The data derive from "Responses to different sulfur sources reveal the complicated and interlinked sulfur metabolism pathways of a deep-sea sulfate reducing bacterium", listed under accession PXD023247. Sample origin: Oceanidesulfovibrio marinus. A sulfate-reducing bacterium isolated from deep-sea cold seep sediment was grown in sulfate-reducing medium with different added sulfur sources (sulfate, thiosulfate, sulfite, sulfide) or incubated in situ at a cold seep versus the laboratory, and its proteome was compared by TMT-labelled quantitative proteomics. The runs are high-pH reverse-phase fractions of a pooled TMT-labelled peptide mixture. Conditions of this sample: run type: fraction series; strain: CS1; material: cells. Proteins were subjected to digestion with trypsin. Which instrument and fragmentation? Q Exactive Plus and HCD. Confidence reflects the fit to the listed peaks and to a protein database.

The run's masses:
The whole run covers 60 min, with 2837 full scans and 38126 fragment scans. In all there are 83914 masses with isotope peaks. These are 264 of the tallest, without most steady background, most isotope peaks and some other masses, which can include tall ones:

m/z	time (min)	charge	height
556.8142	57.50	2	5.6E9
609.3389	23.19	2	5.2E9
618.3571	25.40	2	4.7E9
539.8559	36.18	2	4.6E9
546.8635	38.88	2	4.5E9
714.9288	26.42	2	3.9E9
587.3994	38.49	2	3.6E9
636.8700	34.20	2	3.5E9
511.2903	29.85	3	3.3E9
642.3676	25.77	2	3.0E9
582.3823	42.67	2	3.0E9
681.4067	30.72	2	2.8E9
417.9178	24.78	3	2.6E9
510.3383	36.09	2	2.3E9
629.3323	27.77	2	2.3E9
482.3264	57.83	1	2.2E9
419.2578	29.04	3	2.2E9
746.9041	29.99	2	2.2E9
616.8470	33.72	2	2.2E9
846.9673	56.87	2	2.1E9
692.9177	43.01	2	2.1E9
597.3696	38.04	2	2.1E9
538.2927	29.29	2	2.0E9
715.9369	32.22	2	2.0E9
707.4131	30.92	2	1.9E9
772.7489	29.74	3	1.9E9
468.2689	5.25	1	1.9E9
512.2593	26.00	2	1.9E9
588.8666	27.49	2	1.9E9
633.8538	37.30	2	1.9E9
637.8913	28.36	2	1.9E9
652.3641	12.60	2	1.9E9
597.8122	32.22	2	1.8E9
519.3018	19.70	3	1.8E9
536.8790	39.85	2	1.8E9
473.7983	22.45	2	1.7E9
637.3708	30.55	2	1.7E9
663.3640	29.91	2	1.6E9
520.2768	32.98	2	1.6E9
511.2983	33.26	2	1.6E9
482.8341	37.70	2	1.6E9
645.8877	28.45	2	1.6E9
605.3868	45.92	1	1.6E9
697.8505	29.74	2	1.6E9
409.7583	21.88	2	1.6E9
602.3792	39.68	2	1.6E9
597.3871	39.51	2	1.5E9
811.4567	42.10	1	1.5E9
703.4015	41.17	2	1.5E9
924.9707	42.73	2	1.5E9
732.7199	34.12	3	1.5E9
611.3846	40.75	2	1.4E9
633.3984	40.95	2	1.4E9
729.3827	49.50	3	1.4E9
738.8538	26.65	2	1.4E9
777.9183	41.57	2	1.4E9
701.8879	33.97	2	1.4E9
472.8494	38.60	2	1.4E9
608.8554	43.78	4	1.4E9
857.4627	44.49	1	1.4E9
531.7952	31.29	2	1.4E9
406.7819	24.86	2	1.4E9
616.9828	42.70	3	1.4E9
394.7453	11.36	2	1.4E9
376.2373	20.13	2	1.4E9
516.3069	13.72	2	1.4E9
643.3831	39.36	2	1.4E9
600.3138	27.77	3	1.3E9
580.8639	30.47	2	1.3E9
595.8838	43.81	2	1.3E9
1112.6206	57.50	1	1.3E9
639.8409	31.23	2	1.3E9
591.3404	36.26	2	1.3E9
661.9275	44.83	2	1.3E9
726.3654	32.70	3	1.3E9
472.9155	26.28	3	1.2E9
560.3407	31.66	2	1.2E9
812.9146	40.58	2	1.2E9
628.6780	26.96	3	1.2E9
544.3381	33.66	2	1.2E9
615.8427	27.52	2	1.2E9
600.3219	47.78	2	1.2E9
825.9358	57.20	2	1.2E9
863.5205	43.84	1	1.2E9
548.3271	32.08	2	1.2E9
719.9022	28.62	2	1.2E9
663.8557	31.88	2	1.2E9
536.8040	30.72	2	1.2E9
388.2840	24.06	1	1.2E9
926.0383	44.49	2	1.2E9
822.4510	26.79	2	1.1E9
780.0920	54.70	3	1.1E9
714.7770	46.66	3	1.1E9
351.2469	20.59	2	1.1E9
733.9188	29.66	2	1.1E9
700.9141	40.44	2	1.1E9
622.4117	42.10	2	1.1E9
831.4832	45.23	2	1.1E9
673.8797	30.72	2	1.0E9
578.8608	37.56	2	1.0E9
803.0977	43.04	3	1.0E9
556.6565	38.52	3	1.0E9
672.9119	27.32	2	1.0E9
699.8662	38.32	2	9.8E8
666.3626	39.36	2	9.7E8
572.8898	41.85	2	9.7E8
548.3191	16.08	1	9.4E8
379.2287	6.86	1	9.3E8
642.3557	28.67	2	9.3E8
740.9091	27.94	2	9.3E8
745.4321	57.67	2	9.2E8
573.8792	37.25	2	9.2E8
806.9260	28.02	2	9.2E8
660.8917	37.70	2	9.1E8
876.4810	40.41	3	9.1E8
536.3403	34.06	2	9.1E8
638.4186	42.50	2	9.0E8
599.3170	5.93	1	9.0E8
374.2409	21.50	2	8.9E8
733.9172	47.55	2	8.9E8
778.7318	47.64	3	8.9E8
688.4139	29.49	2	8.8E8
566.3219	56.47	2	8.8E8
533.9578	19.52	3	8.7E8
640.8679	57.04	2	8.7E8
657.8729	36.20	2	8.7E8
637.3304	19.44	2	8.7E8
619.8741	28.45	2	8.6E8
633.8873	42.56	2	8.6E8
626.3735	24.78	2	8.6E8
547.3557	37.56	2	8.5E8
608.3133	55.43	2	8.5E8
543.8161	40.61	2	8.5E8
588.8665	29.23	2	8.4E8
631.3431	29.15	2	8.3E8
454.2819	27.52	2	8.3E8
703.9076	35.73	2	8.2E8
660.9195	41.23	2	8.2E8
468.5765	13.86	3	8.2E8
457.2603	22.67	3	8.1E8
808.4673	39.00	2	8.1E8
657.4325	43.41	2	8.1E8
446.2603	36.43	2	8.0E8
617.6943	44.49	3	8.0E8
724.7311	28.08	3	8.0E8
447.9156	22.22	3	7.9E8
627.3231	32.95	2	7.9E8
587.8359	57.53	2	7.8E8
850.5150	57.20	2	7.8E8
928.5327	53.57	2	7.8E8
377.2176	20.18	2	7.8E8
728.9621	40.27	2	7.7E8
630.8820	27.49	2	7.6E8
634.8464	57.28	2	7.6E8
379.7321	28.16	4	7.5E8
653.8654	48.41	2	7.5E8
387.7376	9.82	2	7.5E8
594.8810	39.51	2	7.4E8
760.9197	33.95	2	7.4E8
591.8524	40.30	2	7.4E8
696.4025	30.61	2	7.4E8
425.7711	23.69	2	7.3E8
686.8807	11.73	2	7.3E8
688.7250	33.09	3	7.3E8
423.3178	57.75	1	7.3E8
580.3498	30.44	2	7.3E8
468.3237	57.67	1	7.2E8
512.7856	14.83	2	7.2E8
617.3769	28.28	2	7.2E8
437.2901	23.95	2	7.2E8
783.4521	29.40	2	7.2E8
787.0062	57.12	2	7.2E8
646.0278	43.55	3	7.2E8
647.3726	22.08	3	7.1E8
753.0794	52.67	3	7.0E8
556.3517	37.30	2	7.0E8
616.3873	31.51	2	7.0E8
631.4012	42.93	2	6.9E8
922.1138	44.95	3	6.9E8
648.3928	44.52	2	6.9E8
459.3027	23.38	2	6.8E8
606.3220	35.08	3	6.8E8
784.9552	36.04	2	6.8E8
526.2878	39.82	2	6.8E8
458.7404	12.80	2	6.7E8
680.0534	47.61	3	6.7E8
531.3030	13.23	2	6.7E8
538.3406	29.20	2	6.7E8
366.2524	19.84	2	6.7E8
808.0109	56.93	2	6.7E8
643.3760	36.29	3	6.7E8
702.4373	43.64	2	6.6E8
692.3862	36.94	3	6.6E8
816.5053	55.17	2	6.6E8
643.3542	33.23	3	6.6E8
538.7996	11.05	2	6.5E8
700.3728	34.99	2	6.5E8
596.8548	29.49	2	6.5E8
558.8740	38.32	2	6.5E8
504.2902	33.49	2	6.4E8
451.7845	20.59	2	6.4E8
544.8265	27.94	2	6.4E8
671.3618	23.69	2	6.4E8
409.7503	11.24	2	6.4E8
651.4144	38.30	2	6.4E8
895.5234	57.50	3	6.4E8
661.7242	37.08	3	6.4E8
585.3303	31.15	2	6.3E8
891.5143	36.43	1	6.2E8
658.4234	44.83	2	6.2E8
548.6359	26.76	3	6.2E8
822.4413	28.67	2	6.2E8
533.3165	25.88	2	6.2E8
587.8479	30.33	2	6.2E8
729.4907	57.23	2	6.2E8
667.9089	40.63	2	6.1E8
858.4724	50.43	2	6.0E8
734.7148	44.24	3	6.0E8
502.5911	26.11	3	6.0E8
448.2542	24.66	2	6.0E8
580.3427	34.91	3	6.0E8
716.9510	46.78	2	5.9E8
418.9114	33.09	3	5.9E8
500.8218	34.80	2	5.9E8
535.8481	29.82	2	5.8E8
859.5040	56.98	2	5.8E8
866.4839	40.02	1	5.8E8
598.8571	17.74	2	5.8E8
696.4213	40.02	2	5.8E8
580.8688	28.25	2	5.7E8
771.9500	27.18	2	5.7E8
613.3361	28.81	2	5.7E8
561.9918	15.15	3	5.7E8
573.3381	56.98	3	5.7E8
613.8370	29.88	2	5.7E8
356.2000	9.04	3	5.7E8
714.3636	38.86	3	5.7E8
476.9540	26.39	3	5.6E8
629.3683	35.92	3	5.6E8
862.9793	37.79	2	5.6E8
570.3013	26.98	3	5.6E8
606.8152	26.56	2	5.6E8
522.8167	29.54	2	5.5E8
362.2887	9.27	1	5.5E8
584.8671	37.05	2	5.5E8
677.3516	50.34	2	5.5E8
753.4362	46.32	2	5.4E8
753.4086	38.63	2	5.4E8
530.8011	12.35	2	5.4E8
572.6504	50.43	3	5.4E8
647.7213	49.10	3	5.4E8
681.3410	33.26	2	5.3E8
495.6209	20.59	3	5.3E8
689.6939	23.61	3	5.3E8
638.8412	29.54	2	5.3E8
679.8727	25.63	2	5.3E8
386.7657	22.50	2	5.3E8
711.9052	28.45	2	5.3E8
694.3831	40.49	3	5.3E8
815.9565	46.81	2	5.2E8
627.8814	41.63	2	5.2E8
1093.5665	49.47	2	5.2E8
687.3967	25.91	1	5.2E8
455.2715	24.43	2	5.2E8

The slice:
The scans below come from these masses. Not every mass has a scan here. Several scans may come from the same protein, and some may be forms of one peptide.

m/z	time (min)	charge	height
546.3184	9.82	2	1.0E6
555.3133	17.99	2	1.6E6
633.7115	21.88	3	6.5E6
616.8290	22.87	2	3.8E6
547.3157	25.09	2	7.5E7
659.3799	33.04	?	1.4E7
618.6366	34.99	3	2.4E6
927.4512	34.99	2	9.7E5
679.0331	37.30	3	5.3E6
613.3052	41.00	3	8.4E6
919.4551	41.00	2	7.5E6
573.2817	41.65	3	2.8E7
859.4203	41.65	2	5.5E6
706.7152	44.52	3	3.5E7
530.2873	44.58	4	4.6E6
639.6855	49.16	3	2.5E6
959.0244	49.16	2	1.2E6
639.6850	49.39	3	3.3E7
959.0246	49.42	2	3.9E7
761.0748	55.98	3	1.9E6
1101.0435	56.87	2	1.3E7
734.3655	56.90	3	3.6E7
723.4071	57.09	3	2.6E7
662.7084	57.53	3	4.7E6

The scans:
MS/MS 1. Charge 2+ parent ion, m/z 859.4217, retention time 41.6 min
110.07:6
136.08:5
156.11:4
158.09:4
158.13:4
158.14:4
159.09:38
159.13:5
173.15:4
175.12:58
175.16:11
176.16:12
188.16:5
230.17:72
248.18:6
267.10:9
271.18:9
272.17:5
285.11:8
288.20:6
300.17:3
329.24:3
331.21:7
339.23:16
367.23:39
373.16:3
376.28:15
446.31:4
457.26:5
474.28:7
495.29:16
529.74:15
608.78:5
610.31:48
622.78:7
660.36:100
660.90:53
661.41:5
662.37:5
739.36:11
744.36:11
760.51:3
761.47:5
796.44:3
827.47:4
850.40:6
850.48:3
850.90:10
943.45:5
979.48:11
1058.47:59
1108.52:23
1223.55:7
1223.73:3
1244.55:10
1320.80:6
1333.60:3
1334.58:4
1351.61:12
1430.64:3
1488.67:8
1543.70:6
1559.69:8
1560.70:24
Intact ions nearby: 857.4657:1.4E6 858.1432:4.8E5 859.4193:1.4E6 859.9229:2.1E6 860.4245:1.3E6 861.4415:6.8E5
Ion assignments: {"y1": 175.12, "y2": 288.20, "y3": 474.28, "y4": 660.36, "y7": 979.48, "y8": 1108.52, "y9": 1223.55, "y10": 1351.61, "b1": 367.23, "b2": 495.29, "b3": 610.31, "b4": 739.36, "b6": 943.45, "b7": 1058.47, "b7++": 529.74, "b8": 1244.55, "b8++": 622.78, "b9": 1430.64, "y1-NH3": 158.09, "y2-NH3": 271.18, "y3-NH3": 457.26, "y10-H2O": 1333.60, "y10-NH3": 1334.58, "a1": 339.23, "precursor-NH3++": 850.90, "WI-CO internal": 272.17, "WI internal": 300.17, "WW internal": 373.16, "immonium H": 110.07, "immonium W": 159.09, "intact tag": 230.17}
Peptide call: (tmt)-HQDEGFDWWIR
Est. probability: 99%

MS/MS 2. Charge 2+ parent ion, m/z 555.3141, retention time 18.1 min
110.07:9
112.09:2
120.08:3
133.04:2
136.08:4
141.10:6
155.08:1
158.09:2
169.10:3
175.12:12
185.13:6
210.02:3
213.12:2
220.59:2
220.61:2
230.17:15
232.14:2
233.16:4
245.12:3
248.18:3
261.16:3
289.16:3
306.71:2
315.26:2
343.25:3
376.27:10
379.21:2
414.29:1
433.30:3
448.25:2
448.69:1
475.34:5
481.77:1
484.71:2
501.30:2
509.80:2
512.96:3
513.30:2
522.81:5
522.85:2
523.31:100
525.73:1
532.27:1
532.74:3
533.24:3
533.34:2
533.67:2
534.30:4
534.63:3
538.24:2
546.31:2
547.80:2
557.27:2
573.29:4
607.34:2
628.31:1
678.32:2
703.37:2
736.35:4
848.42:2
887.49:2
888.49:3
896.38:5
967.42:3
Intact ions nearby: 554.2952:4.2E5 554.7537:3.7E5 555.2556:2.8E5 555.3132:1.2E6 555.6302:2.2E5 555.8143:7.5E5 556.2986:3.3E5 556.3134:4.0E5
Ion assignments: {"y1": 175.12, "y4": 448.25, "b1": 343.25, "b2": 414.29, "y1-NH3": 158.09, "y2-NH3": 245.12, "y5-NH3": 532.27, "y6-H2O": 678.32, "y7-CH4SO": 703.37, "a1": 315.26, "a3": 533.34, "precursor-CH4SO++": 523.31, "precursor-H2O++": 546.31, "immonium R-NH3": 112.09, "intact tag": 230.17}
Peptide call: (tmt)-LAM(ox)TSVSR
Est. probability: 90%

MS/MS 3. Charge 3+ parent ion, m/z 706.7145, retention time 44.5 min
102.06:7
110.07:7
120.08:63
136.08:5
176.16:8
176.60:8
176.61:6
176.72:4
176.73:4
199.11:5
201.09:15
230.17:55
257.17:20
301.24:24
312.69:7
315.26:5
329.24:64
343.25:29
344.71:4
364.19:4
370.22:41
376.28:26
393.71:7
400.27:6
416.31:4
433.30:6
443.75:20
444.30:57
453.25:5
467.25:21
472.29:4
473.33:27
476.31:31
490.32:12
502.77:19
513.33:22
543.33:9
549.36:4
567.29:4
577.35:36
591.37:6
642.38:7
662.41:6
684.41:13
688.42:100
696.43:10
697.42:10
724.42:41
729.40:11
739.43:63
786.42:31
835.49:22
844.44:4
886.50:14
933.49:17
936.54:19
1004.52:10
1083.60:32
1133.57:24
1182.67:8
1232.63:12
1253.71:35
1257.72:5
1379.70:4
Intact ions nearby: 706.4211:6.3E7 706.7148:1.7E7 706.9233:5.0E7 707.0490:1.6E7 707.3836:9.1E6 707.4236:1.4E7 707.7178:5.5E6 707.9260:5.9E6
Ion assignments: {"y1": 376.28, "y2": 513.33, "y2++": 257.17, "y3": 642.38, "y4": 739.43, "y4++": 370.22, "y5": 886.50, "y5++": 443.75, "b1": 343.25, "b2": 472.29, "b3": 543.33, "b5": 729.40, "b6": 786.42, "b7": 933.49, "b8": 1004.52, "b9": 1133.57, "b10": 1232.63, "b11": 1379.70, "y3-H2O++": 312.69, "a1": 315.26, "a2": 444.30, "EA internal": 201.09, "immonium E": 102.06, "immonium H": 110.07, "immonium F": 120.08, "intact tag": 230.17}
Peptide call: (tmt)-IEAADGFAEVFPEHK(tmt)
Est. probability: 99%
Apparently also in the isolation window: (tmt)-VFTFPTGGK(tmt)/2 at m/z 706.42, with y2 433.30, b2 476.31, y3 490.32, b3 577.35, y4 591.37, y5 688.42, b4 724.42, y6 835.49, y7 936.54, y8 1083.60

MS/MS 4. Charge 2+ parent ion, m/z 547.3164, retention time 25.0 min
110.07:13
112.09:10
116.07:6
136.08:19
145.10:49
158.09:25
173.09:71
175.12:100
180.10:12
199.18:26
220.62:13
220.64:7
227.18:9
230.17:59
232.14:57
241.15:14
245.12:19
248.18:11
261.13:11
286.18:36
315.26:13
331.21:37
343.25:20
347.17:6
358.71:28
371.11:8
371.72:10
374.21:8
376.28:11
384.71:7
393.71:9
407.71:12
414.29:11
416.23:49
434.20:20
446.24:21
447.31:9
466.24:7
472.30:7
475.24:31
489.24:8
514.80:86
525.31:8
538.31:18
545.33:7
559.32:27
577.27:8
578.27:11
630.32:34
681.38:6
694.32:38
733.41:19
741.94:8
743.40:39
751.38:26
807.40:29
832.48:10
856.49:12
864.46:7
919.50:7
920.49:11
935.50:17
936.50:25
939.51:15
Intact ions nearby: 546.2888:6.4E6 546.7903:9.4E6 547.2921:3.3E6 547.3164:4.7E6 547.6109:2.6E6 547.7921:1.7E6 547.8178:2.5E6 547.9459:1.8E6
Relative to scan 2, the neutral mass is about 16.00 Da lighter. Recurring here: scan 2's b1, b2 and y1.
Ion assignments: {"y1": 175.12, "y7": 751.38, "b1": 343.25, "b2": 414.29, "b3": 545.33, "b5": 733.41, "b6": 832.48, "y1-NH3": 158.09, "y2-NH3": 245.12, "a1": 315.26, "precursor-H2O++": 538.31, "immonium R-NH3": 112.09, "intact tag": 230.17}
Peptide call: (tmt)-LAMTSVSR
Est. probability: 99%

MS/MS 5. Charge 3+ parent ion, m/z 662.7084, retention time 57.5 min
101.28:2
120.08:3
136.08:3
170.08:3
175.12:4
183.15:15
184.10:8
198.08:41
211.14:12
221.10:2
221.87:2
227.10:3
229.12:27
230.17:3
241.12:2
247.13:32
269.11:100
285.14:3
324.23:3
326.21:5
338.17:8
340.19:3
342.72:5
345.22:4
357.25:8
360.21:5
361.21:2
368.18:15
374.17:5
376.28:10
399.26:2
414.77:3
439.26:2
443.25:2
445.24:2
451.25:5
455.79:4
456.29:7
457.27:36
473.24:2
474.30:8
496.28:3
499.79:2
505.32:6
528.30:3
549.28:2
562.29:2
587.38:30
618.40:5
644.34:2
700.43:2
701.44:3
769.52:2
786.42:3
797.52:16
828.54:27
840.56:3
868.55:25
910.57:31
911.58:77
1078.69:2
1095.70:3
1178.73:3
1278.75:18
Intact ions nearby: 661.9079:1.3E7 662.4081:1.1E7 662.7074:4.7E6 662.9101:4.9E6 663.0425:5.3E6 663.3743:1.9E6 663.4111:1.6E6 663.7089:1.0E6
Ion assignments: {"y1": 175.12, "y5": 562.29, "b5": 786.42, "intact tag": 230.17}
Peptide call: (tmt)-DVVQDVLAELLTSAQR
Est. probability: 60%

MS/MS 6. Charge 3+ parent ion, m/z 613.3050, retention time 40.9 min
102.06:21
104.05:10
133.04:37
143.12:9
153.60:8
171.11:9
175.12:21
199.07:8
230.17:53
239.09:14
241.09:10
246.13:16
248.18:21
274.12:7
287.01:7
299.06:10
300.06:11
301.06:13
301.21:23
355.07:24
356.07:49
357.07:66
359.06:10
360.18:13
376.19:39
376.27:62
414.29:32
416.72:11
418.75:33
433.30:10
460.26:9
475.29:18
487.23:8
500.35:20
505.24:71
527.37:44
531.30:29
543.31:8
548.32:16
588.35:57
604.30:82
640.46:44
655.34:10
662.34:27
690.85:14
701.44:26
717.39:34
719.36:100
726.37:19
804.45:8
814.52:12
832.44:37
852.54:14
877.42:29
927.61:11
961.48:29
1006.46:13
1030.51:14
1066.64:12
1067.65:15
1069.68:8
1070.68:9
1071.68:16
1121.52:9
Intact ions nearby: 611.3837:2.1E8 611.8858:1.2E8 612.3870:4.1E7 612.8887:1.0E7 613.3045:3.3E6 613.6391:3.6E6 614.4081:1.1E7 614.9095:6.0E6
Ion assignments: {"y1": 175.12, "y3": 376.19, "y4": 505.24, "y5": 604.30, "y6": 717.39, "y7": 877.42, "y8": 1006.46, "b2": 460.26, "b3": 531.30, "b4": 662.34, "b5": 719.36, "b6": 832.44, "b7": 961.48, "b8": 1121.52, "y4-H2O": 487.23, "a6": 804.45, "immonium E": 102.06, "immonium M": 104.05, "immonium C(cam)": 133.04, "intact tag": 230.17}
Peptide call: (tmt)-TEAMGLEC(cam)LVESNR
Est. probability: 99%

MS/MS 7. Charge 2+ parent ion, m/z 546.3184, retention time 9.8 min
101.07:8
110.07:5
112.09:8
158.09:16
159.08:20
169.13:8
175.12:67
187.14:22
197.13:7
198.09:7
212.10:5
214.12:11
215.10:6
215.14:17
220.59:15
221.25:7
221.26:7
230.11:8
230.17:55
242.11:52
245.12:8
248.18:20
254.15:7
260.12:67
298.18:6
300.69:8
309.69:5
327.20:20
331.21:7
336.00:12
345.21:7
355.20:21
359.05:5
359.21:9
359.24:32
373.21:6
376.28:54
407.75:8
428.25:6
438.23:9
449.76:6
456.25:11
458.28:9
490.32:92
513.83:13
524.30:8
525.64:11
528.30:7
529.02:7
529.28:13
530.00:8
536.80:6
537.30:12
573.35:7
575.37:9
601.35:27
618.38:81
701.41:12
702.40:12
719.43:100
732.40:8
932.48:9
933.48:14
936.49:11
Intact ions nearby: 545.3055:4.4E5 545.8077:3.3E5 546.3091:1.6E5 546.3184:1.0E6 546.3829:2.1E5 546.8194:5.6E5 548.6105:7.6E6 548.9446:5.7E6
Ion assignments: {"y1": 376.28, "y2": 490.32, "y3": 618.38, "y4": 719.43, "b2": 159.08, "b3": 260.12, "b4": 373.21, "y3-NH3": 601.35, "y4-NH3": 702.40, "y5-H2O++": 407.75, "y6-H2O++": 458.28, "b3-H2O": 242.11, "b4-H2O": 355.20, "b5-H2O": 456.25, "a4": 345.21, "TL-CO internal": 187.14, "TL-H2O internal": 197.13, "TQ-H2O internal": 212.10, "TL internal": 215.14, "TQ internal": 230.11, "immonium Q": 101.07, "intact tag": 230.17}
Peptide call: TGTLTQNK(tmt)
Est. probability: 99%

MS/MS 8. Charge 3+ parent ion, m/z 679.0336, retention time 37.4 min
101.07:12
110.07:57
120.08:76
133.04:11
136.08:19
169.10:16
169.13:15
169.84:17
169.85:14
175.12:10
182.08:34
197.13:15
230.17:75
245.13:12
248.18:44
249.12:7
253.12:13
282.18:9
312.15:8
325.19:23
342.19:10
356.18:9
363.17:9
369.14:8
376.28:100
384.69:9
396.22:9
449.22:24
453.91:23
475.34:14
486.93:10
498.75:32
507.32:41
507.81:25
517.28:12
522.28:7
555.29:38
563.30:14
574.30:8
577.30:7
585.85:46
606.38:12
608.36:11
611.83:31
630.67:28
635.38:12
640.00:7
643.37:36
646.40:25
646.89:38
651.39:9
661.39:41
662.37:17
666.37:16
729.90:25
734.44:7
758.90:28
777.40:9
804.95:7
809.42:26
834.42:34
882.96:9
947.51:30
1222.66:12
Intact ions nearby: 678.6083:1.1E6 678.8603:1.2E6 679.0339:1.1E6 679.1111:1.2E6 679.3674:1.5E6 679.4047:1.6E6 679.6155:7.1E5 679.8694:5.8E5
Ion assignments: {"y1": 182.08, "y2": 253.12, "y5": 577.30, "b3": 517.28, "b4": 574.30, "b5++": 356.18, "b6++": 384.69, "b7++": 449.22, "b8++": 498.75, "b9++": 555.29, "b10": 1222.66, "b10++": 611.83, "b12++": 729.90, "y3-H2O": 363.17, "PVQ internal": 325.19, "PVQA internal": 396.22, "immonium Q": 101.07, "immonium H": 110.07, "immonium Y": 136.08, "intact tag": 230.17}
Peptide call: (tmt)-ATDGHGEVILHVPVQAY
Est. probability: 99%

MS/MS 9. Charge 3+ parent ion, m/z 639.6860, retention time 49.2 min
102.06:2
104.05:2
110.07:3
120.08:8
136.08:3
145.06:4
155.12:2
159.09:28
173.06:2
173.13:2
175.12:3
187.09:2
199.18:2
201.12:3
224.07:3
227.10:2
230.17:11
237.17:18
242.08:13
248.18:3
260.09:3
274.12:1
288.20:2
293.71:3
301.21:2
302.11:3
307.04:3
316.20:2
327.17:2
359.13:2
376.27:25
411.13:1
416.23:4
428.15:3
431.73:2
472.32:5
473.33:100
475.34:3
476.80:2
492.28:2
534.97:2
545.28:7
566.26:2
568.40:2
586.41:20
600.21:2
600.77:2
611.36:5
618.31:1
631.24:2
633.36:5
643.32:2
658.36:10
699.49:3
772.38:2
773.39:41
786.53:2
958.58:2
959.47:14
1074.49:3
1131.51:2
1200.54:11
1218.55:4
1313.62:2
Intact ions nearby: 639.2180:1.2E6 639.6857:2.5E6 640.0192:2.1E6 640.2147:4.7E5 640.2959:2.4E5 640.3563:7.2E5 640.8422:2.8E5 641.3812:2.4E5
Ion assignments: {"y1": 376.27, "y2": 473.33, "y2++": 237.17, "y3": 586.41, "y3++": 293.71, "y4": 699.49, "y5": 786.53, "y7": 958.58, "b1": 301.21, "b2": 416.23, "b3": 545.28, "b4": 658.36, "b5": 773.39, "b6": 959.47, "b7": 1074.49, "b8": 1131.51, "b9": 1218.55, "y3-H2O": 568.40, "b9-H2O": 1200.54, "b10-H2O": 1313.62, "GS internal": 145.06, "N(deam)G internal": 173.06, "SI-CO internal": 173.13, "SI internal": 201.12, "N(deam)GS-H2O internal": 242.08, "N(deam)GS internal": 260.09, "DW-CO internal": 274.12, "DW internal": 302.11, "WN(deam)G internal": 359.13, "immonium E": 102.06, "immonium W": 159.09, "intact tag": 230.17}
Peptide call: (tmt)-ADELDWN(deam)GSILPK(tmt)
Est. probability: 99%

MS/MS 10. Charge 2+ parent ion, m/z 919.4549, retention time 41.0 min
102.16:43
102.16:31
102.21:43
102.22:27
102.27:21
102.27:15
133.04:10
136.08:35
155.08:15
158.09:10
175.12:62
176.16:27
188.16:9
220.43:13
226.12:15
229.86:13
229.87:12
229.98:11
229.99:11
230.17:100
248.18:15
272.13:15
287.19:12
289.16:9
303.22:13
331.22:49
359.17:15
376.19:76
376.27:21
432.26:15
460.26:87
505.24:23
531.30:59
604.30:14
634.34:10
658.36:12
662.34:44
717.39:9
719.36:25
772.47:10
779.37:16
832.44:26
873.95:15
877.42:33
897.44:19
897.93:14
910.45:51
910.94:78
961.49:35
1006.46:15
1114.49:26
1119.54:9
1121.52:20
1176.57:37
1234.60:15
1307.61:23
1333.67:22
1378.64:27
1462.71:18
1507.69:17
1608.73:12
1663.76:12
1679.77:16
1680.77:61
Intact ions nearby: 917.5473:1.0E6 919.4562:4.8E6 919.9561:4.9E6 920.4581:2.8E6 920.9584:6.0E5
Same neutral mass as scan 6, at another charge and at about the same time. The peaks in common include scan 6's b8, y1, y3, y4, y5, y6, y7 and y8.
Ion assignments: {"y1": 175.12, "y2": 289.16, "y3": 376.19, "y4": 505.24, "y5": 604.30, "y6": 717.39, "y7": 877.42, "y8": 1006.46, "y9": 1119.54, "y10": 1176.57, "y11": 1307.61, "y12": 1378.64, "y13": 1507.69, "b1": 331.22, "b2": 460.26, "b3": 531.30, "b4": 662.34, "b5": 719.36, "b6": 832.44, "b7": 961.49, "b8": 1121.52, "b9": 1234.60, "b10": 1333.67, "b11": 1462.71, "y1-NH3": 158.09, "y2-NH3": 272.13, "y3-NH3": 359.17, "a1": 303.22, "a2": 432.26, "a4": 634.34, "precursor-H2O++": 910.45, "precursor-NH3++": 910.94, "immonium C(cam)": 133.04, "intact tag": 230.17}
Peptide call: (tmt)-TEAMGLEC(cam)LVESNR
Est. probability: 99%

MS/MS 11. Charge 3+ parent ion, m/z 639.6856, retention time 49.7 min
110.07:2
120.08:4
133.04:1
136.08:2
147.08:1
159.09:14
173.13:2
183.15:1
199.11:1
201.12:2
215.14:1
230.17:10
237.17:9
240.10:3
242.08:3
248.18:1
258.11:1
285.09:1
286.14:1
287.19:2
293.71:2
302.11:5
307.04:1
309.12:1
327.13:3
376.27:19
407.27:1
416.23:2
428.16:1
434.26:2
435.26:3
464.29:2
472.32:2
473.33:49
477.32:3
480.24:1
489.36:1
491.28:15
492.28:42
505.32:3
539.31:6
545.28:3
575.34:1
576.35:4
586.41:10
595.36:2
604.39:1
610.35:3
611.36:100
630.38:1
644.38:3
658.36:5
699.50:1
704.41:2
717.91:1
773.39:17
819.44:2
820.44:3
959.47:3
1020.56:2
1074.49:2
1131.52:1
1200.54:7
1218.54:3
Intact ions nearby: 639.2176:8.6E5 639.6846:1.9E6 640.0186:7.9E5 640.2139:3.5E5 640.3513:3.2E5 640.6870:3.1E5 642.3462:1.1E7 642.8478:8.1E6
The same precursor as scan 9. Shared peaks include scan 9's b8, b9, y1, y2, y2++, y3, y3++ and y4.
Ion assignments: {"y1": 376.27, "y2": 473.33, "y2++": 237.17, "y3": 586.41, "y3++": 293.71, "y4": 699.50, "b2": 416.23, "b3": 545.28, "b4": 658.36, "b5": 773.39, "b6": 959.47, "b7": 1074.49, "b8": 1131.52, "b9": 1218.54, "b9-H2O": 1200.54, "immonium W": 159.09, "intact tag": 230.17}
Peptide call: (tmt)-ADELDWN(deam)GSILPK(tmt)
Est. probability: 99%

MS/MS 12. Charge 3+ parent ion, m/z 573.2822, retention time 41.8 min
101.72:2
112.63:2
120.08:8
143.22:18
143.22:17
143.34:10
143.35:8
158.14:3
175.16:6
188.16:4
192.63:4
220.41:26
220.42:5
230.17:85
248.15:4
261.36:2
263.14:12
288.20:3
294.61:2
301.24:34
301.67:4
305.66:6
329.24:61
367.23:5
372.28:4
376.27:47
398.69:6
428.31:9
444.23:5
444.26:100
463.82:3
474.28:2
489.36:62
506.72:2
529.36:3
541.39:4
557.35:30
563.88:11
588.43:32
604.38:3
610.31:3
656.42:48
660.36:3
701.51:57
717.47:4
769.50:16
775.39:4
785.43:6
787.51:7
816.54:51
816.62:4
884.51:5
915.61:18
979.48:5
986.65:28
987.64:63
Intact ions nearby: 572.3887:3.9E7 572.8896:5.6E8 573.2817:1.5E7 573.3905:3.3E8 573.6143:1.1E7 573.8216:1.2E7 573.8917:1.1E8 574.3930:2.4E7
Same neutral mass as scan 1, at another charge and at about the same time. The peaks in common include that scan's b1, b3, y2, y3, y4 and y7.
Ion assignments: {"y2": 288.20, "y3": 474.28, "y4": 660.36, "y5": 775.39, "y7": 979.48, "b1": 367.23, "b2++": 248.15, "b3": 610.31, "b3++": 305.66, "b5++": 398.69, "immonium F": 120.08, "intact tag": 230.17}
Peptide call: (tmt)-HQDEGFDWWIR
Est. probability: 90%

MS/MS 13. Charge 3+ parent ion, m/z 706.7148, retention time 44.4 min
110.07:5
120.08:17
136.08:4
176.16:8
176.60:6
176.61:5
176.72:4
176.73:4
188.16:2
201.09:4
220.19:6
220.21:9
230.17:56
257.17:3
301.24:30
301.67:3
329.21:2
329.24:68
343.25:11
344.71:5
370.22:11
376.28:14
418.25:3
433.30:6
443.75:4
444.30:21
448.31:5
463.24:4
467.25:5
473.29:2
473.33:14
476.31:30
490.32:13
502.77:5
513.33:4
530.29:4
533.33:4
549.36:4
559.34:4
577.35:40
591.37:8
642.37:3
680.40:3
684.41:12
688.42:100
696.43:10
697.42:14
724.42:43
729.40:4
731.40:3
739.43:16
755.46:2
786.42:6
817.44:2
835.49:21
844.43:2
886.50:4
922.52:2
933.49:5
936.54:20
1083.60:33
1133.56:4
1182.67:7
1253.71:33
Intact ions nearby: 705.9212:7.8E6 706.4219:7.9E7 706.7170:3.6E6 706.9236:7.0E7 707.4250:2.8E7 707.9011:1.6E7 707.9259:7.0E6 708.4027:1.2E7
The same precursor as scan 3 and at about the same time. The peaks in common include scan 3's y1, y2, y2++, y3, y4, y4++, y5 and y5++.
Ion assignments: {"y1": 376.28, "y2": 513.33, "y2++": 257.17, "y3": 642.37, "y4": 739.43, "y4++": 370.22, "y5": 886.50, "y5++": 443.75, "b1": 343.25, "b5": 729.40, "b6": 786.42, "b7": 933.49, "b9": 1133.56, "a2": 444.30, "immonium H": 110.07, "immonium F": 120.08, "intact tag": 230.17}
Peptide call: (tmt)-IEAADGFAEVFPEHK(tmt)
Est. probability: 99%
Apparently also in the isolation window: (tmt)-VFTFPTGGK(tmt)/2 at m/z 706.42, with y2 433.30, b2 476.31, y3 490.32, b3 577.35, y4 591.37, y5 688.42, b4 724.42, y6 835.49, b6 922.52, y7 936.54, y8 1083.60

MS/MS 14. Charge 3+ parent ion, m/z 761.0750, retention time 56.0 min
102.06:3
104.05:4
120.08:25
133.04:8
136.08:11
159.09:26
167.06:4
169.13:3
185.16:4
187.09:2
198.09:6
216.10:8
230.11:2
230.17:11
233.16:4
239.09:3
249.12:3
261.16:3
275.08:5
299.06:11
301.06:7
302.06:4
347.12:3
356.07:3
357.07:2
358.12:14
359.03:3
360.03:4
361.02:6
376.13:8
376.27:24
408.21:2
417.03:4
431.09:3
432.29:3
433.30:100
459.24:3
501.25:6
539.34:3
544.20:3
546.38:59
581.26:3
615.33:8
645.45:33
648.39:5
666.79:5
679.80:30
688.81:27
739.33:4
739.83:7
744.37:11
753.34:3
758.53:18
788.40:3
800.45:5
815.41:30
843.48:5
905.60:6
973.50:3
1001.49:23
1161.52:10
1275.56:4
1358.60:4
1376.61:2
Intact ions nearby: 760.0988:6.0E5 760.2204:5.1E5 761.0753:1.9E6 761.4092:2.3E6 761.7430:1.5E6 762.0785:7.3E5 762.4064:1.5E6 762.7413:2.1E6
Ion assignments: {"y1": 376.27, "y2": 433.30, "y3": 546.38, "y4": 645.45, "y5": 758.53, "y6": 905.60, "b2": 459.24, "b4": 615.33, "b5": 744.37, "b6": 815.41, "b7": 1001.49, "b8": 1161.52, "b9": 1275.56, "b10": 1376.61, "b10-H2O": 1358.60, "a7": 973.50, "NT-H2O internal": 198.09, "NT internal": 216.10, "FL-CO internal": 233.16, "TF internal": 249.12, "FL internal": 261.16, "C(cam)N internal": 275.08, "WC(cam) internal": 347.12, "C(cam)NT-H2O internal": 358.12, "C(cam)NT internal": 376.13, "immonium E": 102.06, "immonium F": 120.08, "immonium C(cam)": 133.04, "immonium W": 159.09, "intact tag": 230.17}
Peptide call: (tmt)-NDGVEAWC(cam)NTFLVLGK(tmt)
Est. probability: 99%

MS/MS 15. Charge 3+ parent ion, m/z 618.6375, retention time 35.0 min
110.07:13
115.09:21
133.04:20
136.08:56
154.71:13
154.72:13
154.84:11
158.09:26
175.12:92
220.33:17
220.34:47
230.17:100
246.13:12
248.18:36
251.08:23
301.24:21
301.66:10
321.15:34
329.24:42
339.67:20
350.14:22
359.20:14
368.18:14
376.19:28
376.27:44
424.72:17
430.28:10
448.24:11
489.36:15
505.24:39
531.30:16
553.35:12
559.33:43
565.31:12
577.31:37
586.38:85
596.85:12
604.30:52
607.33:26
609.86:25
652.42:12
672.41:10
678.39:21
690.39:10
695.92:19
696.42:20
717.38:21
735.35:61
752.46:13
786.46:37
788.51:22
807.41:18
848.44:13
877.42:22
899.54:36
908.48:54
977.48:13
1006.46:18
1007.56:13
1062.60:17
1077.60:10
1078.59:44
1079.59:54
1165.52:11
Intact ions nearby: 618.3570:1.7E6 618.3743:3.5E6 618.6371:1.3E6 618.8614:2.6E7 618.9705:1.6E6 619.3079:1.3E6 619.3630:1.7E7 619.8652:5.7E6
Relative to scan 10, this peptide measures about 16.00 Da heavier. Recurring here: scan 10's b3, y1, y3, y4, y5, y6, y7 and y8. Shifted by that mass: scan 10's b5 to 735.35, b6 to 848.44, b7 to 977.48.
Ion assignments: {"y1": 175.12, "y3": 376.19, "y4": 505.24, "y5": 604.30, "y6": 717.38, "y6++": 359.20, "y7": 877.42, "y8": 1006.46, "b3": 531.30, "b5": 735.35, "b6": 848.44, "b7": 977.48, "y1-NH3": 158.09, "immonium C(cam)": 133.04, "intact tag": 230.17}
Peptide call: (tmt)-TEAM(ox)GLEC(cam)LVESNR
Est. probability: 99%
Apparently also in the isolation window: (tmt)-VTELGGLYR/2 at m/z 618.86, with b2 430.28, b3 559.33, y5 565.31, b4 672.41, b6 786.46, b7 899.54, y8 908.48, b8 1062.60

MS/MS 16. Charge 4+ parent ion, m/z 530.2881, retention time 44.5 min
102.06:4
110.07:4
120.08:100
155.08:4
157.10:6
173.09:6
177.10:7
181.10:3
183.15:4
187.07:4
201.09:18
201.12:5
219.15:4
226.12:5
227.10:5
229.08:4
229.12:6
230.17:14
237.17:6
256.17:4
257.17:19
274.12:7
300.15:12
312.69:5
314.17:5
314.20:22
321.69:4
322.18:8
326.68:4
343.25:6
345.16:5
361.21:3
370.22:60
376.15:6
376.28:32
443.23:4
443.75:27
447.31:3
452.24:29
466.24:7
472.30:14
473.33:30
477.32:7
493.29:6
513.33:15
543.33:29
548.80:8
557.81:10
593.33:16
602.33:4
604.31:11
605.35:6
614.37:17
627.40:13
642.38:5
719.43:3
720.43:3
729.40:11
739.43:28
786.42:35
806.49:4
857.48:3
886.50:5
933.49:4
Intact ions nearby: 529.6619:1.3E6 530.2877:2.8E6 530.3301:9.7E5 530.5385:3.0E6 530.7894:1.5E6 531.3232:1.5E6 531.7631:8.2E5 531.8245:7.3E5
The same neutral mass as scan 13, at another charge and at about the same time. Recurring here: that scan's y1, y2, y2++, y3, y4, y4++, y5 and y5++.
Ion assignments: {"y1": 376.28, "y2": 513.33, "y2++": 257.17, "y3": 642.38, "y3++": 321.69, "y4": 739.43, "y4++": 370.22, "y5": 886.50, "y5++": 443.75, "y6++": 493.29, "y7++": 557.81, "y8++": 593.33, "b1": 343.25, "b2": 472.30, "b3": 543.33, "b4": 614.37, "b5": 729.40, "b6": 786.42, "b7": 933.49, "y3-H2O++": 312.69, "y4-H2O++": 361.21, "y7-H2O++": 548.80, "EA-CO internal": 173.09, "AD internal": 187.07, "EA internal": 201.09, "EV-CO internal": 201.12, "PE internal": 227.10, "EV internal": 229.12, "AEV internal": 300.15, "immonium E": 102.06, "immonium H": 110.07, "immonium F": 120.08, "intact tag": 230.17}
Peptide call: (tmt)-IEAADGFAEVFPEHK(tmt)
Est. probability: 99%

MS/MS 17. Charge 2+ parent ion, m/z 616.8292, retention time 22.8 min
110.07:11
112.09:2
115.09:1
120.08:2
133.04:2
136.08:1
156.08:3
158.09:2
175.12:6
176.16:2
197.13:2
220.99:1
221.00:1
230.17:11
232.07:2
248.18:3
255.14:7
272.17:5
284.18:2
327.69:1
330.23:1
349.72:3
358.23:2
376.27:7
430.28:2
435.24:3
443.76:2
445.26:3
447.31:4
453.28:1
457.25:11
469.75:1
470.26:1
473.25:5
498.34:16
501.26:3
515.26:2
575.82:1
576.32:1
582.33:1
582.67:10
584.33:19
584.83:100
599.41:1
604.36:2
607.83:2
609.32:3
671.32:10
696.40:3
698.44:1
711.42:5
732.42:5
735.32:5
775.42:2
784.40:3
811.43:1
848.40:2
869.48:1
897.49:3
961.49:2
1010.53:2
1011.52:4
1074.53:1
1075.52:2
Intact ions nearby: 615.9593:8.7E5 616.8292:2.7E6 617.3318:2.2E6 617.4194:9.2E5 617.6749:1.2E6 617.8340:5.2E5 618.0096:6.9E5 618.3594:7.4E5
Ion assignments: {"y1": 175.12, "y2": 272.17, "y4": 498.34, "b1": 358.23, "b2": 473.25, "b4": 735.32, "b5": 848.40, "b6": 961.49, "y1-NH3": 158.09, "y2-NH3": 255.14, "y6-CH4SO": 696.40, "y7-CH4SO": 811.43, "b4-CH4SO": 671.32, "b5-CH4SO": 784.40, "b6-CH4SO": 897.49, "a1": 330.23, "a2": 445.26, "precursor-CH4SO++": 584.83, "precursor-H2O++": 607.83, "immonium R-NH3": 112.09, "intact tag": 230.17}
Peptide call: (tmt)-QDM(ox)DIIPR
Est. probability: 99%

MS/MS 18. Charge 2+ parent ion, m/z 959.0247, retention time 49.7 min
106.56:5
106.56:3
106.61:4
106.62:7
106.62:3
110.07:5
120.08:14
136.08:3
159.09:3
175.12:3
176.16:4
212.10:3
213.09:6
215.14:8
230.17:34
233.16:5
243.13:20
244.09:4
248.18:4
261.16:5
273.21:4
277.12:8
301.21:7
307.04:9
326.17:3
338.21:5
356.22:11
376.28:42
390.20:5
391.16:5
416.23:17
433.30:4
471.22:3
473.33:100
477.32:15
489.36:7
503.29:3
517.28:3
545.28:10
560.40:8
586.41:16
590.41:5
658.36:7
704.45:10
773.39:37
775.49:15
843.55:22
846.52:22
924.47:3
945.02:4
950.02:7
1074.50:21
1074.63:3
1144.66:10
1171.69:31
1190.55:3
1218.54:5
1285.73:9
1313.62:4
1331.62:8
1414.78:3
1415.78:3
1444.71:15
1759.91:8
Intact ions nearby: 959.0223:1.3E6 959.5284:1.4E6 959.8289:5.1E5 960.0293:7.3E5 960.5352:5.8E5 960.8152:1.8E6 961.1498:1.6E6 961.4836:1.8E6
The same neutral mass as scan 11, at another charge and at about the same time. Shared peaks include scan 11's b3, b4, b5, b7, b9, y1, y2 and y3.
Ion assignments: {"y1": 376.28, "y2": 473.33, "y3": 586.41, "y6": 843.55, "y8": 1144.66, "b1": 301.21, "b2": 416.23, "b3": 545.28, "b4": 658.36, "b5": 773.39, "b7": 1074.50, "b9": 1218.54, "b10": 1331.62, "b11": 1444.71, "b10-H2O": 1313.62, "a1": 273.21, "a3": 517.28, "a9": 1190.55, "precursor-H2O++": 950.02, "EL-CO internal": 215.14, "EL internal": 243.13, "immonium W": 159.09, "intact tag": 230.17}
Peptide call: (tmt)-ADELDWN(deam)GSILPK(tmt)
Est. probability: 98%

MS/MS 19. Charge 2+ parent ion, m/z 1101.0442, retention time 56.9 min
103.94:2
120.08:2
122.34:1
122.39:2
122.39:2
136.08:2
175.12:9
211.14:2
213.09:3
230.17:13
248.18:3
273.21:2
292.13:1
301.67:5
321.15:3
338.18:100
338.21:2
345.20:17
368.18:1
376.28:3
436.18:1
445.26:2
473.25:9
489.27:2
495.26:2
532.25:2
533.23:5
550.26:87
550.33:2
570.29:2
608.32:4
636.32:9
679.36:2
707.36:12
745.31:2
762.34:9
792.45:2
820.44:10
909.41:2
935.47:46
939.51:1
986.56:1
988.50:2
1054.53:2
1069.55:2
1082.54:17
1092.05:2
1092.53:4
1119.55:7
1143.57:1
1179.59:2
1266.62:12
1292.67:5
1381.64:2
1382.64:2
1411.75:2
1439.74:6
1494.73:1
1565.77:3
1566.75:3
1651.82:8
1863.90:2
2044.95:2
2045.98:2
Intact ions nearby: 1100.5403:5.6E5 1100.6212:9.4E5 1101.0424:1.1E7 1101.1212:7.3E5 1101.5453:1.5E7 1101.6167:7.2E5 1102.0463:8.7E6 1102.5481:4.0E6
Ion assignments: {"y1": 175.12, "y2": 338.18, "y4": 550.26, "y6": 762.34, "y7": 909.41, "y9": 1119.55, "y10": 1266.62, "y11": 1381.64, "y12": 1494.73, "y13": 1565.77, "b1": 345.20, "b2": 473.25, "b3": 636.32, "b4": 707.36, "b5": 820.44, "b6": 935.47, "b7": 1082.54, "b8": 1179.59, "b9": 1292.67, "b10": 1439.74, "b12": 1651.82, "b14": 1863.90, "y2-NH3": 321.15, "y3-NH3": 436.18, "y4-H2O": 532.25, "y4-NH3": 533.23, "y6-NH3": 745.31, "a2": 445.26, "a3": 608.32, "a4": 679.36, "a7": 1054.53, "a10": 1411.75, "precursor-NH3++": 1092.53, "PL internal": 211.14, "PD internal": 213.09, "PLFPD internal": 570.29, "immonium F": 120.08, "immonium Y": 136.08, "intact tag": 230.17, "y11 isotope": 1382.64}
Peptide call: (tmt)-DQYALDFPLFPDPDYR
Est. probability: 99%

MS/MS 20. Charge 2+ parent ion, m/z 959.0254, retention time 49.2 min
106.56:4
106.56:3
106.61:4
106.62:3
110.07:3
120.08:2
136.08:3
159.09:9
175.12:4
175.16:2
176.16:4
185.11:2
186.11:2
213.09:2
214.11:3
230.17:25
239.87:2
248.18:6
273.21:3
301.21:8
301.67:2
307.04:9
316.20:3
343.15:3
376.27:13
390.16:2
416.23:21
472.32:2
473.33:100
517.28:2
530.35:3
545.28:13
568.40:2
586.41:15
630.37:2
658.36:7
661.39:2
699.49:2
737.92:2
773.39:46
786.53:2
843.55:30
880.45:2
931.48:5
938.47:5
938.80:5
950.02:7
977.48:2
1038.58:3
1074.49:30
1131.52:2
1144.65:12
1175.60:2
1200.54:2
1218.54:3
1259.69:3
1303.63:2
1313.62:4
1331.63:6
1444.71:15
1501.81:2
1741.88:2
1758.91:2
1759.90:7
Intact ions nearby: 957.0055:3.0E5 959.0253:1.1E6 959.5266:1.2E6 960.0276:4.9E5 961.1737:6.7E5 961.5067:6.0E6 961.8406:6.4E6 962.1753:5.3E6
The same neutral mass as scan 9, at another charge and at about the same time. Shared peaks include scan 9's b7, b8, b9, y1, y2, y3, y4 and y5.
Ion assignments: {"y1": 376.27, "y2": 473.33, "y3": 586.41, "y4": 699.49, "y5": 786.53, "y6": 843.55, "y8": 1144.65, "y9": 1259.69, "y11": 1501.81, "b1": 301.21, "b2": 416.23, "b3": 545.28, "b4": 658.36, "b5": 773.39, "b7": 1074.49, "b8": 1131.52, "b9": 1218.54, "b10": 1331.63, "b11": 1444.71, "y3-H2O": 568.40, "b9-H2O": 1200.54, "b10-H2O": 1313.62, "a1": 273.21, "a3": 517.28, "a4": 630.37, "a10": 1303.63, "precursor-H2O++": 950.02, "immonium W": 159.09, "intact tag": 230.17}
Peptide call: (tmt)-ADELDWN(deam)GSILPK(tmt)
Est. probability: 99%

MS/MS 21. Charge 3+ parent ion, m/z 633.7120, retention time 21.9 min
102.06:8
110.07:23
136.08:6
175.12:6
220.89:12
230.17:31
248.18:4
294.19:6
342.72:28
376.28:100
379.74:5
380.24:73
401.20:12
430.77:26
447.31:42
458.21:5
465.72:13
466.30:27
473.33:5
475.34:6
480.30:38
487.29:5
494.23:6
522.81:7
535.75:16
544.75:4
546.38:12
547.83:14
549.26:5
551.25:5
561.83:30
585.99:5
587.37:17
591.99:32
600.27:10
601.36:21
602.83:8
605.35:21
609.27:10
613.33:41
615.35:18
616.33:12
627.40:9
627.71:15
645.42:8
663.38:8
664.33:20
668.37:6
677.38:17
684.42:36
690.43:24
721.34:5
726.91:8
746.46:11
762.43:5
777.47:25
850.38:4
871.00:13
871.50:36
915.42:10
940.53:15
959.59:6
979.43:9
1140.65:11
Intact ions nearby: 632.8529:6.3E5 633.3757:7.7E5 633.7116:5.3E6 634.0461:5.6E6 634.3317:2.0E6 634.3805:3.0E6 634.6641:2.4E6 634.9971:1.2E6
Ion assignments: {"y1": 376.28, "y2": 447.31, "y3": 546.38, "y5": 690.43, "y6": 777.47, "y7": 940.53, "y9": 1140.65, "b3++": 380.24, "b4++": 430.77, "b5": 959.59, "b5++": 480.30, "b6++": 561.83, "b7++": 605.35, "b9++": 677.38, "b10++": 726.91, "b11++": 762.43, "b9-H2O++": 668.37, "precursor-H2O+++": 627.71, "immonium Y": 136.08, "intact tag": 230.17}
Peptide call: (tmt)-K(tmt)GDTVYSGSVAK(tmt)
Est. probability: 99%

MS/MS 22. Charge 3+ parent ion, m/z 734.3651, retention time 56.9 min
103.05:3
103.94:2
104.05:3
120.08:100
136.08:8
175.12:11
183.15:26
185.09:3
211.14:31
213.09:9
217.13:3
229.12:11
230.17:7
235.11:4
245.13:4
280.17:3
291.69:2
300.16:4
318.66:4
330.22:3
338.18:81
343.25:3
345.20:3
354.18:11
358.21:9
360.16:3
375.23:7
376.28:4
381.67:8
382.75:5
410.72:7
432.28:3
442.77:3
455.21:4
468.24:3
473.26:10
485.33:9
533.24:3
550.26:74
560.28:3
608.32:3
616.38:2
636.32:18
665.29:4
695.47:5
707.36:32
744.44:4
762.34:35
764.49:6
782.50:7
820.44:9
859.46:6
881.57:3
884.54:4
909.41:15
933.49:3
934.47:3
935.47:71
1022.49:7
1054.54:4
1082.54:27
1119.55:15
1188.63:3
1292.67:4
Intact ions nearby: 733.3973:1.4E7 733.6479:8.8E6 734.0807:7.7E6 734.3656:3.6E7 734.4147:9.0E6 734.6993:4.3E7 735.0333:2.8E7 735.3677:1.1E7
Same neutral mass as scan 19, in a different charge state and at about the same time. The peaks in common include that scan's b7, b9, y1, y2, y4, y6, y7 and y9.
Ion assignments: {"y1": 175.12, "y2": 338.18, "y4": 550.26, "y5": 665.29, "y6": 762.34, "y6++": 381.67, "y7": 909.41, "y7++": 455.21, "y8": 1022.49, "y9": 1119.55, "y9++": 560.28, "b1": 345.20, "b2": 473.26, "b3": 636.32, "b4": 707.36, "b5": 820.44, "b6": 935.47, "b7": 1082.54, "b9": 1292.67, "y4-NH3": 533.24, "a3": 608.32, "a7": 1054.54, "PL-CO internal": 183.15, "PD-CO internal": 185.09, "PL internal": 211.14, "PD internal": 213.09, "FP-CO internal": 217.13, "LD internal": 229.12, "YA internal": 235.11, "FP internal": 245.13, "ALD internal": 300.16, "FPL internal": 358.21, "DFP internal": 360.16, "immonium F": 120.08, "immonium Y": 136.08, "intact tag": 230.17}
Peptide call: (tmt)-DQYALDFPLFPDPDYR
Est. probability: 99%

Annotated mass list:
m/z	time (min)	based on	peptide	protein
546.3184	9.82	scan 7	TGTLTQNK(tmt)	Plasma-membrane proton-efflux P-type ATPase (A0ABX6NEG7)
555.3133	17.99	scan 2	(tmt)-LAM(ox)TSVSR	malQ
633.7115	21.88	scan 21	(tmt)-K(tmt)GDTVYSGSVAK(tmt)	Plasma-membrane proton-efflux P-type ATPase (A0ABX6NEG7)
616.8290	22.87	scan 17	(tmt)-QDM(ox)DIIPR	Right-handed parallel beta-helix repeat-containing protein (A0ABX6NBI6)
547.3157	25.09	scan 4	(tmt)-LAMTSVSR	malQ
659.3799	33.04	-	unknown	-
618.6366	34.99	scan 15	(tmt)-TEAM(ox)GLEC(cam)LVESNR	PRC-barrel domain containing protein (A0ABX6NBU9)
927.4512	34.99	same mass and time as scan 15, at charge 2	(tmt)-TEAM(ox)GLEC(cam)LVESNR	PRC-barrel domain containing protein (A0ABX6NBU9)
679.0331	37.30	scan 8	(tmt)-ATDGHGEVILHVPVQAY	Right-handed parallel beta-helix repeat-containing protein (A0ABX6NBI6)
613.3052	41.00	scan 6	(tmt)-TEAMGLEC(cam)LVESNR	PRC-barrel domain containing protein (A0ABX6NBU9)
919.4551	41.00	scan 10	(tmt)-TEAMGLEC(cam)LVESNR	PRC-barrel domain containing protein (A0ABX6NBU9)
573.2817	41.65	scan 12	(tmt)-HQDEGFDWWIR	malQ
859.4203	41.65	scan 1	(tmt)-HQDEGFDWWIR	malQ
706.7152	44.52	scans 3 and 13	(tmt)-IEAADGFAEVFPEHK(tmt)	Plasma-membrane proton-efflux P-type ATPase (A0ABX6NEG7)
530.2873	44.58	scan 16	(tmt)-IEAADGFAEVFPEHK(tmt)	Plasma-membrane proton-efflux P-type ATPase (A0ABX6NEG7)
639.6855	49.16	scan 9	(tmt)-ADELDWN(deam)GSILPK(tmt)	PRC-barrel domain containing protein (A0ABX6NBU9)
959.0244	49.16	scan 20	(tmt)-ADELDWN(deam)GSILPK(tmt)	PRC-barrel domain containing protein (A0ABX6NBU9)
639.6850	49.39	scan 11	(tmt)-ADELDWN(deam)GSILPK(tmt)	PRC-barrel domain containing protein (A0ABX6NBU9)
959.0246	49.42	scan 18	(tmt)-ADELDWN(deam)GSILPK(tmt)	PRC-barrel domain containing protein (A0ABX6NBU9)
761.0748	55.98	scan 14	(tmt)-NDGVEAWC(cam)NTFLVLGK(tmt)	Right-handed parallel beta-helix repeat-containing protein (A0ABX6NBI6)
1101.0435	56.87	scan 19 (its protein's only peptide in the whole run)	(tmt)-DQYALDFPLFPDPDYR	TlpA family protein disulfide reductase (A0A6P1ZEX2) (rests on one peptide)
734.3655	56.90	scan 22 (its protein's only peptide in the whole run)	(tmt)-DQYALDFPLFPDPDYR	TlpA family protein disulfide reductase (A0A6P1ZEX2) (rests on one peptide)
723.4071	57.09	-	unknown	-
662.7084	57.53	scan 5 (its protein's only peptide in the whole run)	(tmt)-DVVQDVLAELLTSAQR (uncertain)	Uncharacterized protein (A0A6P1ZHL9), if the peptide is right (rests on one peptide)

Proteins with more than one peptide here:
- Scans 1, 2, 4 and 12: 2 peptides of 4-alpha-glucanotransferase (malQ, A0A6P1ZBY7). These scans cover residues 271-281 and 437-444 of its 504 residues.
- Scans 3, 7, 13, 16 and 21: 3 peptides of Plasma-membrane proton-efflux P-type ATPase (E8L03_08600, A0ABX6NEG7). These scans cover residues 179-190, 317-324 and 529-543 of its 830 residues.
- Scans 6, 9, 10, 11, 15, 18 and 20: 2 peptides of PRC-barrel domain containing protein (E8L03_03620, A0ABX6NBU9). These scans cover residues 199-212 and 290-302 of its 319 residues.
- Scans 8, 14 and 17: 3 peptides of Right-handed parallel beta-helix repeat-containing protein (E8L03_02975, A0ABX6NBI6). These scans cover residues 71-78, 345-360 and 539-555 of its 605 residues.